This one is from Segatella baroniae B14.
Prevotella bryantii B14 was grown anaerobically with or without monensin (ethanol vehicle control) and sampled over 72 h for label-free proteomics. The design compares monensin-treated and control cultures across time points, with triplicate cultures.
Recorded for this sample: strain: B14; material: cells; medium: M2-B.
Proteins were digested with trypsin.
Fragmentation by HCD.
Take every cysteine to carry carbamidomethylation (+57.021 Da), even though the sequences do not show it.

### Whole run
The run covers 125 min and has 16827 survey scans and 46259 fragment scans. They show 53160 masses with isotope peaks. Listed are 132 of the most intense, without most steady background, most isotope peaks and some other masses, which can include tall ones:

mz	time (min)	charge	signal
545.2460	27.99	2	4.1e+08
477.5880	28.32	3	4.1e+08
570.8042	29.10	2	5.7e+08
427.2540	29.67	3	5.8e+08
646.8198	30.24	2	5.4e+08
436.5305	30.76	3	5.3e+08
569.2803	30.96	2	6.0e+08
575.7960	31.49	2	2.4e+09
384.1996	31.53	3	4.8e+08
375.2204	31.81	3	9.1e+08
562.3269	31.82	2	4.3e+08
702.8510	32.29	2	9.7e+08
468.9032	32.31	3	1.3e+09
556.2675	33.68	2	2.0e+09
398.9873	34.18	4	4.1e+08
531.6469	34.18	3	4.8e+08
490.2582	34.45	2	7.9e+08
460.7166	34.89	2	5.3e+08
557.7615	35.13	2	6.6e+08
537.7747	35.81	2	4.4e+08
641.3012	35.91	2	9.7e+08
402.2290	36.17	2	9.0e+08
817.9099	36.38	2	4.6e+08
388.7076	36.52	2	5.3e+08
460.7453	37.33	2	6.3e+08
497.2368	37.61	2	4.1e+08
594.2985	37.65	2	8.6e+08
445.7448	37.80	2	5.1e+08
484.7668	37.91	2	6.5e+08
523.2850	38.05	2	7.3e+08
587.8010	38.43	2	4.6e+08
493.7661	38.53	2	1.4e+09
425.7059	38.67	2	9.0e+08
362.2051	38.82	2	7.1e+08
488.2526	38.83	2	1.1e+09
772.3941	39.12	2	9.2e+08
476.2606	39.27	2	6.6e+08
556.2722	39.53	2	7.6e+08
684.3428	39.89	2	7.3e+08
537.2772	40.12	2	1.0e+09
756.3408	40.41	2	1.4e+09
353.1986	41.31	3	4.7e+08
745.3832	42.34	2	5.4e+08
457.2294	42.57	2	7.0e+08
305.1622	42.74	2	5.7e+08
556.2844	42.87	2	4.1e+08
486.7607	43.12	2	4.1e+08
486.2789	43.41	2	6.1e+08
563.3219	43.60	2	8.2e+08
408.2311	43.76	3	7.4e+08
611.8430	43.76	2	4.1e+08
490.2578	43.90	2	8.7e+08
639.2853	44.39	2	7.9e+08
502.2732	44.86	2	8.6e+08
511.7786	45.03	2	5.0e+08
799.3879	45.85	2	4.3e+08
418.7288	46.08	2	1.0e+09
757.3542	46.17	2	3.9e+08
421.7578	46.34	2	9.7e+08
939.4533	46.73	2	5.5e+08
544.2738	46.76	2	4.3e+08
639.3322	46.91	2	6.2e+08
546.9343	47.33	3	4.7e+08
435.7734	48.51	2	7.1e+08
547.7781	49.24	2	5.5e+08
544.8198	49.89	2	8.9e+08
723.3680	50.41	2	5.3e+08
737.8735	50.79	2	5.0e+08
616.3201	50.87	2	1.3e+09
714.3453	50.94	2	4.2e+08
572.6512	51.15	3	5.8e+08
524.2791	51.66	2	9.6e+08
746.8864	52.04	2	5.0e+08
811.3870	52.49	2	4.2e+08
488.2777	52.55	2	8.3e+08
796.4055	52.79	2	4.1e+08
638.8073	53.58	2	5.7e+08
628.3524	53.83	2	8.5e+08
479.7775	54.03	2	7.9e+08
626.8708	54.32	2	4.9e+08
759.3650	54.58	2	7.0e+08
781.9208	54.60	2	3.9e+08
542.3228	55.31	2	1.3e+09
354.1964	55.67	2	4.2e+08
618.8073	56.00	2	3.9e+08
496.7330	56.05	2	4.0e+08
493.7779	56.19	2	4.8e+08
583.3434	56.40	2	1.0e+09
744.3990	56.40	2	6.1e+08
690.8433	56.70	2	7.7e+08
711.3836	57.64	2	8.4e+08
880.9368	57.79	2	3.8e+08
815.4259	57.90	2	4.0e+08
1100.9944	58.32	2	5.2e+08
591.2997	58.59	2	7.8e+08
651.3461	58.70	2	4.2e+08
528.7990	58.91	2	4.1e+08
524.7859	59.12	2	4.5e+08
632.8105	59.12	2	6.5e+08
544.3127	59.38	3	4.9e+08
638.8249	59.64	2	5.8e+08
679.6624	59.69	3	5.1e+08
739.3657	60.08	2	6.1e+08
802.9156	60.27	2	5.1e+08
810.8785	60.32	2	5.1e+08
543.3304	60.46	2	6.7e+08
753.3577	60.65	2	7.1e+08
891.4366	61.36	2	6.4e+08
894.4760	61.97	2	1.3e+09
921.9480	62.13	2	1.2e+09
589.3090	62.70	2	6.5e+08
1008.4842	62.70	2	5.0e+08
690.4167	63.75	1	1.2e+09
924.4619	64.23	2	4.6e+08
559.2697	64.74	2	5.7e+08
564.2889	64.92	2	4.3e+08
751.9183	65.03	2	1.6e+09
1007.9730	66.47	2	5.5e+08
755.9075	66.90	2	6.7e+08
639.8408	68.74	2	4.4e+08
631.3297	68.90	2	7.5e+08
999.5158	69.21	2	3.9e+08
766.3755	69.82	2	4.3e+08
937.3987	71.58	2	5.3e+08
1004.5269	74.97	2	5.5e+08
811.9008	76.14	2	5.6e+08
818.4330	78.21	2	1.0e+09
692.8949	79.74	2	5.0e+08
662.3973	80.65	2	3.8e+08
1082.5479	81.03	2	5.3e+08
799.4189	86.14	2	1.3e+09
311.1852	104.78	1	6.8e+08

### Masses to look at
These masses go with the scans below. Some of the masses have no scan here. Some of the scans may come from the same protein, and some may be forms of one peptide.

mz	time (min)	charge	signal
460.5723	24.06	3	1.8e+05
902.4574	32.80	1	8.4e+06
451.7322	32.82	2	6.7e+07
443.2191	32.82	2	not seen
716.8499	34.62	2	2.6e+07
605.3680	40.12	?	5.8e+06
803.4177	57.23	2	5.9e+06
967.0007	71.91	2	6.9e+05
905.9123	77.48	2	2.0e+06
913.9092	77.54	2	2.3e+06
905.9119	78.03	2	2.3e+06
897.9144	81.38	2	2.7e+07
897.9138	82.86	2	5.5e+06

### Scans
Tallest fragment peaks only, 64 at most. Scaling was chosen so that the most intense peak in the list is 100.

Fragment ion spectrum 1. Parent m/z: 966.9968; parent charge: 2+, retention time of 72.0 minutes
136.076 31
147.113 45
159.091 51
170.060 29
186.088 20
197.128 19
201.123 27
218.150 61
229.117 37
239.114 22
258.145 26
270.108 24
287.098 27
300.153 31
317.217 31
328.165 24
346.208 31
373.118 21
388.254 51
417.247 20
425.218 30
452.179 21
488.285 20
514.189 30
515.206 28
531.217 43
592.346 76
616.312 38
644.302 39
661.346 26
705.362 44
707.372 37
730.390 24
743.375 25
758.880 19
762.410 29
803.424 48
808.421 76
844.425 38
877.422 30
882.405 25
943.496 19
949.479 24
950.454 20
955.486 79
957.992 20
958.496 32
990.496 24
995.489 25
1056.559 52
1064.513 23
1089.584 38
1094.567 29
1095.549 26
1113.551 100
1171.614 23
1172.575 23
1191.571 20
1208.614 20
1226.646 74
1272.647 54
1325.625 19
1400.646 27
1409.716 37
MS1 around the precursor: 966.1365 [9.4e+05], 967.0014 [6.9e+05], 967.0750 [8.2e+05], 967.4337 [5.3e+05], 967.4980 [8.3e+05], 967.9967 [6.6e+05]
Proposed sequence: [Formyl]-LWPVHTDLVNGGQAAAQK
P(correct): 80%
Could also be: another sequence or form (prob. 20%)
From: Putative tetratricopeptide repeat domain protein (PBR_1916, D8DZ11, Segatella baroniae), if the peptide is right
Fragment matches:
y1: 147.113
Imm-W: 159.091
y2-NH3: 258.145
b2: 328.165
y3: 346.208
y4: 417.247
b3: 425.218
y5: 488.285
b5: 661.346
y14++: 705.362
y8: 730.390
b14++: 758.880
y16++: 803.424
y9: 844.425
b7: 877.422
y10: 943.496
precursor-H2O++: 957.992
precursor-NH3++: 958.496
b8: 990.496
b9: 1089.584
y12: 1171.614
y13: 1272.647
y14: 1409.716

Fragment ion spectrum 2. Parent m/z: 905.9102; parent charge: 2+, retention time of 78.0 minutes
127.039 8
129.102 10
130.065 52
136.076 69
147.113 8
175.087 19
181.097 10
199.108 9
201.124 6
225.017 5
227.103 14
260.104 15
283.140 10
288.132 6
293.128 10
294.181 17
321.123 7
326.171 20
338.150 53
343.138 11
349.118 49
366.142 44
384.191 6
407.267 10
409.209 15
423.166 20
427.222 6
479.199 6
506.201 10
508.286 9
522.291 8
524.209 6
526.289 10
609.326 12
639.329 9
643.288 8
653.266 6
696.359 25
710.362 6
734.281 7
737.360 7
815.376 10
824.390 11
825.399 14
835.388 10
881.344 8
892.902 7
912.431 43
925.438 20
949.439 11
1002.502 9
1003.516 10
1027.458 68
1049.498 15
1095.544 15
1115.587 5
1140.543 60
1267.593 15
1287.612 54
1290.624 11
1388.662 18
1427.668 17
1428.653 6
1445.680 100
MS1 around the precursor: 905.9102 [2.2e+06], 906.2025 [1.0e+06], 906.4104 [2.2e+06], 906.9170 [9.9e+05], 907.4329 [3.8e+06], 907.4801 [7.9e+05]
Proposed sequence: YW[Oxidation]GTFLDSESSDLFK
P(correct): 90%
Could also be: none
From: Putative tetratricopeptide repeat domain protein (PBR_1916, D8DZ11, Segatella baroniae)
Fragment matches:
y1-H2O: 129.102
Imm-Y: 136.076
y1: 147.113
int W[Oxidation]G: 260.104
y2: 294.181
a2: 338.150
b2: 366.142
y3: 407.267
b3: 423.166
b4-H2O: 506.201
y4: 522.291
b4: 524.209
y5: 609.326
b5-H2O: 653.266
y6: 696.359
y14-H2O++: 815.376
y14++: 824.390
y7: 825.399
y8: 912.431
y9: 1027.458
y10: 1140.543
y11: 1287.612
y12: 1388.662
y13-H2O: 1427.668
y13-NH3: 1428.653
y13: 1445.680

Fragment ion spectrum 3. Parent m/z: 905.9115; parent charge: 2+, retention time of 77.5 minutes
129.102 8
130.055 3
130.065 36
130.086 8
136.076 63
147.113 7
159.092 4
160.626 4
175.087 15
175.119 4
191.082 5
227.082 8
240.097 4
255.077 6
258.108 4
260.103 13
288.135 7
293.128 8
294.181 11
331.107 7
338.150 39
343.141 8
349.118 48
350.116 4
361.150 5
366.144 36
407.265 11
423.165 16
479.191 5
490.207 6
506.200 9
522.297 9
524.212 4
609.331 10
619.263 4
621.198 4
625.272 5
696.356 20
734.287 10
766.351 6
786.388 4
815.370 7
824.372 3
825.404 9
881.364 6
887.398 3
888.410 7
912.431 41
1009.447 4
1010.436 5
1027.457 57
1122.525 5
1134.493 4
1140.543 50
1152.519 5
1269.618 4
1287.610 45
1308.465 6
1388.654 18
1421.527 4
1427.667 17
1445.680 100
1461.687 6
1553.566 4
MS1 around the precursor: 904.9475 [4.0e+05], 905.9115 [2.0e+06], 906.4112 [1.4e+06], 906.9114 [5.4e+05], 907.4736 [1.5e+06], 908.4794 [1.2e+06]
The same precursor as scan 2 and at about the same time. The peaks in common include that scan's y6, y7, y8, y9, y10, y11, y12 and y13.
Proposed sequence: YW[Oxidation]GTFLDSESSDLFK
P(correct): 75%
Could also be: another sequence or form (prob. 25%)
From: Putative tetratricopeptide repeat domain protein (PBR_1916, D8DZ11, Segatella baroniae), if the peptide is right
Fragment matches:
y1-H2O: 129.102
y1-NH3: 130.086
Imm-Y: 136.076
y1: 147.113
Imm-W: 159.092
int W[Oxidation]G: 260.103
y2: 294.181
a2: 338.150
int W[Oxidation]GT-H2O: 343.141
int W[Oxidation]GT: 361.150
b2: 366.144
y3: 407.265
b3: 423.165
b4-H2O: 506.200
y4: 522.297
b4: 524.212
y6: 696.356
b6-H2O: 766.351
y14-H2O++: 815.370
y7: 825.404
y8: 912.431
y9-H2O: 1009.447
y9-NH3: 1010.436
y9: 1027.457
y10-H2O: 1122.525
y10: 1140.543
y11: 1287.610
y12: 1388.654
y13-H2O: 1427.667
y13: 1445.680

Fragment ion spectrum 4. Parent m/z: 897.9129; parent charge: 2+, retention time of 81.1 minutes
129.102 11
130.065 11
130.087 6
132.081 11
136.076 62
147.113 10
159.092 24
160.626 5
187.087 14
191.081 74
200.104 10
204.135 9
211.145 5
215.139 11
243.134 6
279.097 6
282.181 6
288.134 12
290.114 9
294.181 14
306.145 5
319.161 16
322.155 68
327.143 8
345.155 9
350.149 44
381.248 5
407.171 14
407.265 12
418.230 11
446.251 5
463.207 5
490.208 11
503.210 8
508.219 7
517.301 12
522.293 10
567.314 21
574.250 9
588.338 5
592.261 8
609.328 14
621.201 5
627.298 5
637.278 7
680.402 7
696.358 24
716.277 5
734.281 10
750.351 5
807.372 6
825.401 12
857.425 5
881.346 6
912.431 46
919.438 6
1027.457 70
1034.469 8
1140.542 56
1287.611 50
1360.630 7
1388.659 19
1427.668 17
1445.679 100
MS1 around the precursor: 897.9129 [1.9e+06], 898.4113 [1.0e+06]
Relative to scan 2, this peptide measures about 15.99 Da lighter. The peaks in common include that scan's y6, y7, y8, y9, y10, y11, y12 and y13. Shifted by that mass: that scan's b2 to 350.149, b3 to 407.171, b4 to 508.219.
Proposed sequence: YWGTFLDSESSDLFK
P(correct): 99%
Could also be: none
From: Putative tetratricopeptide repeat domain protein (PBR_1916, D8DZ11, Segatella baroniae)
Fragment matches:
y1-H2O: 129.102
y1-NH3: 130.087
Imm-Y: 136.076
y1: 147.113
Imm-W: 159.092
int GTF-H2O: 288.134
y2: 294.181
int GTF: 306.145
a2: 322.155
int WGT-H2O: 327.143
int WGT: 345.155
b2: 350.149
b3: 407.171
y3: 407.265
b4-H2O: 490.208
b4: 508.219
y4: 522.293
y5: 609.328
b5-H2O: 637.278
y6: 696.358
y7: 825.401
y8: 912.431
y9: 1027.457
y10: 1140.542
y11: 1287.611
y12: 1388.659
y13-H2O: 1427.668
y13: 1445.679

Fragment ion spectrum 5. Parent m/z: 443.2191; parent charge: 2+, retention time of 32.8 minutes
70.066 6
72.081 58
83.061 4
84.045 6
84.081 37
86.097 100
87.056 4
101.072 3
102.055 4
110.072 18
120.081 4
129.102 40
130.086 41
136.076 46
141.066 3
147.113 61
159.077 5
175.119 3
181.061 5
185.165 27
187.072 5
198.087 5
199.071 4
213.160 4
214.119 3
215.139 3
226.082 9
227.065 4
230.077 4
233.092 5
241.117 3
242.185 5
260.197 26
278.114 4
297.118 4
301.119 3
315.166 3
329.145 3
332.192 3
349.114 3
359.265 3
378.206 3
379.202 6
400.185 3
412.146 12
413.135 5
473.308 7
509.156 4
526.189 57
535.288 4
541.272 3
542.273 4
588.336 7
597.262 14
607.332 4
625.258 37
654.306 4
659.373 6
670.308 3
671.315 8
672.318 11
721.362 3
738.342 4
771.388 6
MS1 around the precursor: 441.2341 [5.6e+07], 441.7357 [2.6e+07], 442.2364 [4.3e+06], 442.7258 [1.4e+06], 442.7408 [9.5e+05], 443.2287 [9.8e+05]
Proposed sequence: [Gln->pyro-Glu]-QDADNVLK
P(correct): 99%
Could also be: none
From: Putative tetratricopeptide repeat domain protein (PBR_1916, D8DZ11, Segatella baroniae)
Fragment matches:
Imm-V: 72.081
a1: 84.045
Imm-K-NH3: 84.081
Imm-L/I: 86.097
Imm-N: 87.056
Imm-Q: 101.072
y1-H2O: 129.102
y1-NH3: 130.086
y1: 147.113
int DA-CO: 159.077
int VL-CO: 185.165
int DA: 187.072
a2: 199.071
int VL: 213.160
int NV: 214.119
b2: 227.065
int DN: 230.077
y2-H2O: 242.185
y2: 260.197
int DNV: 329.145
y3: 359.265
int ADNV: 400.185
b4: 413.135
y4: 473.308
y5: 588.336
y6: 659.373

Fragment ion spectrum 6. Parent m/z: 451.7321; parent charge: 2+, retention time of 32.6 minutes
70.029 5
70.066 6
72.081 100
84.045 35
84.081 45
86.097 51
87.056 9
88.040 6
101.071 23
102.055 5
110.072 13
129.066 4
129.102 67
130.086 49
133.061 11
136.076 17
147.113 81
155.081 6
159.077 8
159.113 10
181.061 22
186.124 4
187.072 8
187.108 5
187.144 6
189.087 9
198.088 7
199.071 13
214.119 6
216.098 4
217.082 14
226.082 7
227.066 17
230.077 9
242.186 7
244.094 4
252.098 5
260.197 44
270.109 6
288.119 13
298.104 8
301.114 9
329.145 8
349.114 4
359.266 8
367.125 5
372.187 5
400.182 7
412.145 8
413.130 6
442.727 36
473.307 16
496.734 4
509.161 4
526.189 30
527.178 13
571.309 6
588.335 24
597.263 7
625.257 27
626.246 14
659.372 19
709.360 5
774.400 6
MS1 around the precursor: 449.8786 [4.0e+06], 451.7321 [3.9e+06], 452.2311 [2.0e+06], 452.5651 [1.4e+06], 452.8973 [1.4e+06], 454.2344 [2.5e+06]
Compared with scan 5, the neutral mass is about 17.03 Da heavier. The peaks in common include scan 5's y1, y2, y3, y4, y5 and y6. Moved by the same mass: scan 5's b2 to 244.094.
Proposed sequence: QDADNVLK
P(correct): 99%
Could also be: none
From: Putative tetratricopeptide repeat domain protein (PBR_1916, D8DZ11, Segatella baroniae)
Fragment matches:
Imm-V: 72.081
Imm-Q-NH3: 84.045
Imm-K-NH3: 84.081
Imm-L/I: 86.097
Imm-N: 87.056
Imm-D: 88.040
a1: 101.071
y1-H2O: 129.102
y1-NH3: 130.086
y1: 147.113
int DA-CO: 159.077
int NV-CO: 186.124
int DA: 187.072
int NV: 214.119
a2: 216.098
b2-H2O: 226.082
b2-NH3: 227.066
int DN: 230.077
y2-H2O: 242.186
b2: 244.094
y2: 260.197
b3-NH3: 298.104
int ADN: 301.114
int DNV: 329.145
y3: 359.266
int ADNV: 400.182
b4-H2O: 412.145
b4-NH3: 413.130
precursor-H2O++: 442.727
y4: 473.307
b5-H2O: 526.189
b5-NH3: 527.178
y5-NH3: 571.309
y5: 588.335
b6-H2O: 625.257
b6-NH3: 626.246
y6: 659.372
y7: 774.400

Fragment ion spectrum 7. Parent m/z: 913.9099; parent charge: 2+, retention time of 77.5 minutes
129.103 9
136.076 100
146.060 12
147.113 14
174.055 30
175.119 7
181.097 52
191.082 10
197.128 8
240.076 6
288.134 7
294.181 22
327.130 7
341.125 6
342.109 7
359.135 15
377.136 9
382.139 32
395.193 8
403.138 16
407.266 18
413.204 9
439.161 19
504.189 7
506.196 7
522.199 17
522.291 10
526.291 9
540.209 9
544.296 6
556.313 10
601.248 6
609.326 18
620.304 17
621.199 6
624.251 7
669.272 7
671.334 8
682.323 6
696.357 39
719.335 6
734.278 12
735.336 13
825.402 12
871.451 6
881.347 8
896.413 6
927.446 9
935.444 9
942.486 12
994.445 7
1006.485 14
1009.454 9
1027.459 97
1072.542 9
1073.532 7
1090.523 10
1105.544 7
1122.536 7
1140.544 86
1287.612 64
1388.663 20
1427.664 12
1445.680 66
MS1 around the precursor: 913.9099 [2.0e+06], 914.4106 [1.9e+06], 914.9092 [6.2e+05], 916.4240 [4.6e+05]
Against scan 4, this peptide measures about 31.99 Da heavier. Shared peaks include that scan's y5, y6, y7, y9, y10, y11, y12 and y13. Shifted by that mass: scan 4's b2 to 382.139, b3 to 439.161, b4 to 540.209.
Proposed sequence: YW[Dioxidation]GTFLDSESSDLFK
P(correct): 90%
Could also be: none
From: Putative tetratricopeptide repeat domain protein (PBR_1916, D8DZ11, Segatella baroniae)
Fragment matches:
y1-H2O: 129.103
Imm-Y: 136.076
y1: 147.113
y2: 294.181
b2: 382.139
y3: 407.266
y7++: 413.204
b3: 439.161
b4-H2O: 522.199
y4: 522.291
b4: 540.209
y5: 609.326
b5-H2O: 669.272
y6: 696.357
y7: 825.402
y9-H2O: 1009.454
y9: 1027.459
y10-H2O: 1122.536
y10: 1140.544
y11: 1287.612
y12: 1388.663
y13-H2O: 1427.664
y13: 1445.680

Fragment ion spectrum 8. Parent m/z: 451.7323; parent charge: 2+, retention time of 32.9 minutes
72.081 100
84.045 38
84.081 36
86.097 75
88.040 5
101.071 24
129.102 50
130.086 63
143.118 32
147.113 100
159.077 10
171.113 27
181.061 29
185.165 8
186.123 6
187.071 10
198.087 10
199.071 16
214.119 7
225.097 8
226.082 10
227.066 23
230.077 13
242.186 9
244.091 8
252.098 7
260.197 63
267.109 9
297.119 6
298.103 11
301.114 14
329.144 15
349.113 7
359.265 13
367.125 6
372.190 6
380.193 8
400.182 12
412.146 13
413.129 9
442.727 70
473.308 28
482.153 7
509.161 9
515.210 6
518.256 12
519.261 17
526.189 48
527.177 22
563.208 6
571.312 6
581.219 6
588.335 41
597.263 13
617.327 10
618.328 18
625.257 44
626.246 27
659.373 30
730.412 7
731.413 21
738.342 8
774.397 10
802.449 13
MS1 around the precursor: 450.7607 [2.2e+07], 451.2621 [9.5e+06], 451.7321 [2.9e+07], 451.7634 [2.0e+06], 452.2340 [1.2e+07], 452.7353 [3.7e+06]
The same precursor as scan 6 and at about the same time. Shared peaks include scan 6's b2, y1, y2, y3, y4, y5, y6 and y7.
Proposed sequence: QDADNVLK
P(correct): 99%
Could also be: none
From: Putative tetratricopeptide repeat domain protein (PBR_1916, D8DZ11, Segatella baroniae)
Fragment matches:
Imm-V: 72.081
Imm-Q-NH3: 84.045
Imm-K-NH3: 84.081
Imm-L/I: 86.097
Imm-D: 88.040
a1: 101.071
y1-H2O: 129.102
y1-NH3: 130.086
y1: 147.113
int DA-CO: 159.077
int NV-CO: 186.123
int DA: 187.071
int NV: 214.119
b2-H2O: 226.082
b2-NH3: 227.066
int DN: 230.077
y2-H2O: 242.186
b2: 244.091
y2: 260.197
b3-H2O: 297.119
b3-NH3: 298.103
int ADN: 301.114
int DNV: 329.144
y3: 359.265
int ADNV: 400.182
b4-H2O: 412.146
b4-NH3: 413.129
precursor-H2O++: 442.727
y4: 473.308
b5-H2O: 526.189
b5-NH3: 527.177
y5-NH3: 571.312
y5: 588.335
b6-H2O: 625.257
b6-NH3: 626.246
y6: 659.373
b7-H2O: 738.342
y7: 774.397

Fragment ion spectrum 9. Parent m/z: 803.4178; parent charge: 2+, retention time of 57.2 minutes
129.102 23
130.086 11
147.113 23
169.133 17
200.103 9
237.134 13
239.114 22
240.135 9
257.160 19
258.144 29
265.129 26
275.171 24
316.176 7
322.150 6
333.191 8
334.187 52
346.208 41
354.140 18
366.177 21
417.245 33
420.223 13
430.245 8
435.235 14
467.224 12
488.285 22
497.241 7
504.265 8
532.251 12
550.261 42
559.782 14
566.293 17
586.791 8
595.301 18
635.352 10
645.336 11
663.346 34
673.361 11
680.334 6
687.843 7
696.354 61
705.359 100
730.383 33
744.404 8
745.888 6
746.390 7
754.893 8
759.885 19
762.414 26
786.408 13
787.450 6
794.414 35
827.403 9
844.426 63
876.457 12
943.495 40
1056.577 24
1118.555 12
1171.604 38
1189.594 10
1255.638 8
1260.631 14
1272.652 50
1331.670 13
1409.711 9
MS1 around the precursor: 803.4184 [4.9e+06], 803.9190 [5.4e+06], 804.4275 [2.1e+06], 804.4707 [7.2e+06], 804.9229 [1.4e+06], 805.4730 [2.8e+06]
Proposed sequence: PVHTDLVNGGQAAAQK
P(correct): 99%
Could also be: none
From: Putative tetratricopeptide repeat domain protein (PBR_1916, D8DZ11, Segatella baroniae)
Fragment matches:
y1-H2O: 129.102
y1-NH3: 130.086
y1: 147.113
a2: 169.133
int QA: 200.103
int VH: 237.134
int HT: 239.114
y2-H2O: 257.160
y2-NH3: 258.144
y2: 275.171
b3-H2O: 316.176
b3: 334.187
y3: 346.208
int HTD: 354.140
y4: 417.245
b4: 435.235
int HTDL: 467.224
y5: 488.285
b5-H2O: 532.251
b5: 550.261
b11++: 559.782
b12-NH3++: 586.791
b12++: 595.301
a6: 635.352
b6-H2O: 645.336
b6: 663.346
y7: 673.361
y14-H2O++: 696.354
y14++: 705.359
y8: 730.383
b7-H2O: 744.404
y15-H2O++: 745.888
y15-H2O++ iso1: 746.390
y15++: 754.893
b7: 762.414
precursor-H2O++: 794.414
y9-NH3: 827.403
y9: 844.426
b8: 876.457
y10: 943.495
y11: 1056.577
b11: 1118.555
y12: 1171.604
b12: 1189.594
b13: 1260.631
y13: 1272.652
b14: 1331.670
y14: 1409.711

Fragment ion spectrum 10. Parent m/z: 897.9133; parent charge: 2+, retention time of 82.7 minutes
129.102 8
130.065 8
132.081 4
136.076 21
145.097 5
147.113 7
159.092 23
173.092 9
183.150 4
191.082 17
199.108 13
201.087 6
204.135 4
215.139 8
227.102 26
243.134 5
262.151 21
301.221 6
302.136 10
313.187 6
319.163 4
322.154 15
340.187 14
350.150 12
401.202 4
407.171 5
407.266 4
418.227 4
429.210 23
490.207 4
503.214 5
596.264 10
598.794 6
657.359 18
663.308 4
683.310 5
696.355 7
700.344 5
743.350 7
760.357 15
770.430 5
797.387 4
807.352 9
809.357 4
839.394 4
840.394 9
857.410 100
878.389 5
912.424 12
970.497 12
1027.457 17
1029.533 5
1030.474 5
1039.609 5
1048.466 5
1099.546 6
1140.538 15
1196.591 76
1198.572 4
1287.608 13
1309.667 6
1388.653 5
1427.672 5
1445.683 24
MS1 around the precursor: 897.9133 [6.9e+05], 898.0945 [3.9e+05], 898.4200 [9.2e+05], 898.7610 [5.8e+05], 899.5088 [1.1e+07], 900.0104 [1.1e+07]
The same precursor as scan 4, but 2 min later. Recurring here: scan 4's y3, y6, y8, y9, y10, y11, y12 and y13.
Proposed sequence: YWGTFLDSESSDLFK
P(correct): 99%
Could also be: none
From: Putative tetratricopeptide repeat domain protein (PBR_1916, D8DZ11, Segatella baroniae)
Fragment matches:
y1-H2O: 129.102
Imm-Y: 136.076
y1: 147.113
Imm-W: 159.092
a2: 322.154
b2: 350.150
b3: 407.171
y3: 407.266
b4-H2O: 490.207
y6: 696.355
y8: 912.424
y9: 1027.457
y10: 1140.538
y11: 1287.608
y12: 1388.653
y13-H2O: 1427.672
y13: 1445.683

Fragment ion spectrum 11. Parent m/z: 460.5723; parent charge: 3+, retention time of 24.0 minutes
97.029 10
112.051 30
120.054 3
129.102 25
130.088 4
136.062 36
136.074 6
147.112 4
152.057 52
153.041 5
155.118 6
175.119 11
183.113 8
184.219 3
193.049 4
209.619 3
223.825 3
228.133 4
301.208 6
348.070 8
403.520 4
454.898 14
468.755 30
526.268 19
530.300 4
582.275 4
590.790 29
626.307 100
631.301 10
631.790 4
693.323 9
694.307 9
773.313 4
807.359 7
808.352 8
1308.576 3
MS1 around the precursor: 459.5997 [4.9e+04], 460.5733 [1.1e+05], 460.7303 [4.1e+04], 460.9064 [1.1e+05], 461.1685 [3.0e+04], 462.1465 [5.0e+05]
Proposed sequence: KAEDSYRGQVAR
P(correct): 99%
Could also be: none
From: Putative tetratricopeptide repeat domain protein (PBR_1916, D8DZ11, Segatella baroniae)
Fragment matches:
Imm-Y: 136.074
y1: 175.119
b2-NH3: 183.113
int QV: 228.133
precursor-NH3+++: 454.898
y8++: 468.755
y9++: 526.268
y5: 530.300
y10-NH3++: 582.275
y10++: 590.790
y11++: 626.307
b6: 694.307

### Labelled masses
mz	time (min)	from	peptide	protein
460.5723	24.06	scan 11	KAEDSYRGQVAR	Putative tetratricopeptide repeat domain protein (D8DZ11)
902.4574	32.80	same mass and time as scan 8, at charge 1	QDADNVLK	Putative tetratricopeptide repeat domain protein (D8DZ11)
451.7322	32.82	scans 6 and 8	QDADNVLK	Putative tetratricopeptide repeat domain protein (D8DZ11)
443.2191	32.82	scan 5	[Gln->pyro-Glu]-QDADNVLK	Putative tetratricopeptide repeat domain protein (D8DZ11)
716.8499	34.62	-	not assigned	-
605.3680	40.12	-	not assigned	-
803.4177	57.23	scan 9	PVHTDLVNGGQAAAQK	Putative tetratricopeptide repeat domain protein (D8DZ11)
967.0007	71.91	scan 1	[Formyl]-LWPVHTDLVNGGQAAAQK (uncertain)	Putative tetratricopeptide repeat domain protein (D8DZ11), if the peptide is right
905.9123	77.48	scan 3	YW[Oxidation]GTFLDSESSDLFK (uncertain)	Putative tetratricopeptide repeat domain protein (D8DZ11), if the peptide is right
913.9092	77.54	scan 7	YW[Dioxidation]GTFLDSESSDLFK	Putative tetratricopeptide repeat domain protein (D8DZ11)
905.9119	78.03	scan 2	YW[Oxidation]GTFLDSESSDLFK	Putative tetratricopeptide repeat domain protein (D8DZ11)
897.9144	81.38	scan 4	YWGTFLDSESSDLFK	Putative tetratricopeptide repeat domain protein (D8DZ11)
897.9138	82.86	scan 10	YWGTFLDSESSDLFK	Putative tetratricopeptide repeat domain protein (D8DZ11)

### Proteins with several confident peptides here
- Scans 2, 4, 5, 6, 7, 8, 9, 10 and 11: 4 peptides of Putative tetratricopeptide repeat domain protein (PBR_1916, D8DZ11, Segatella baroniae). These scans cover residues 135-173 and 181-192 of its 403 residues. Scans 1 and 3 may belong here too.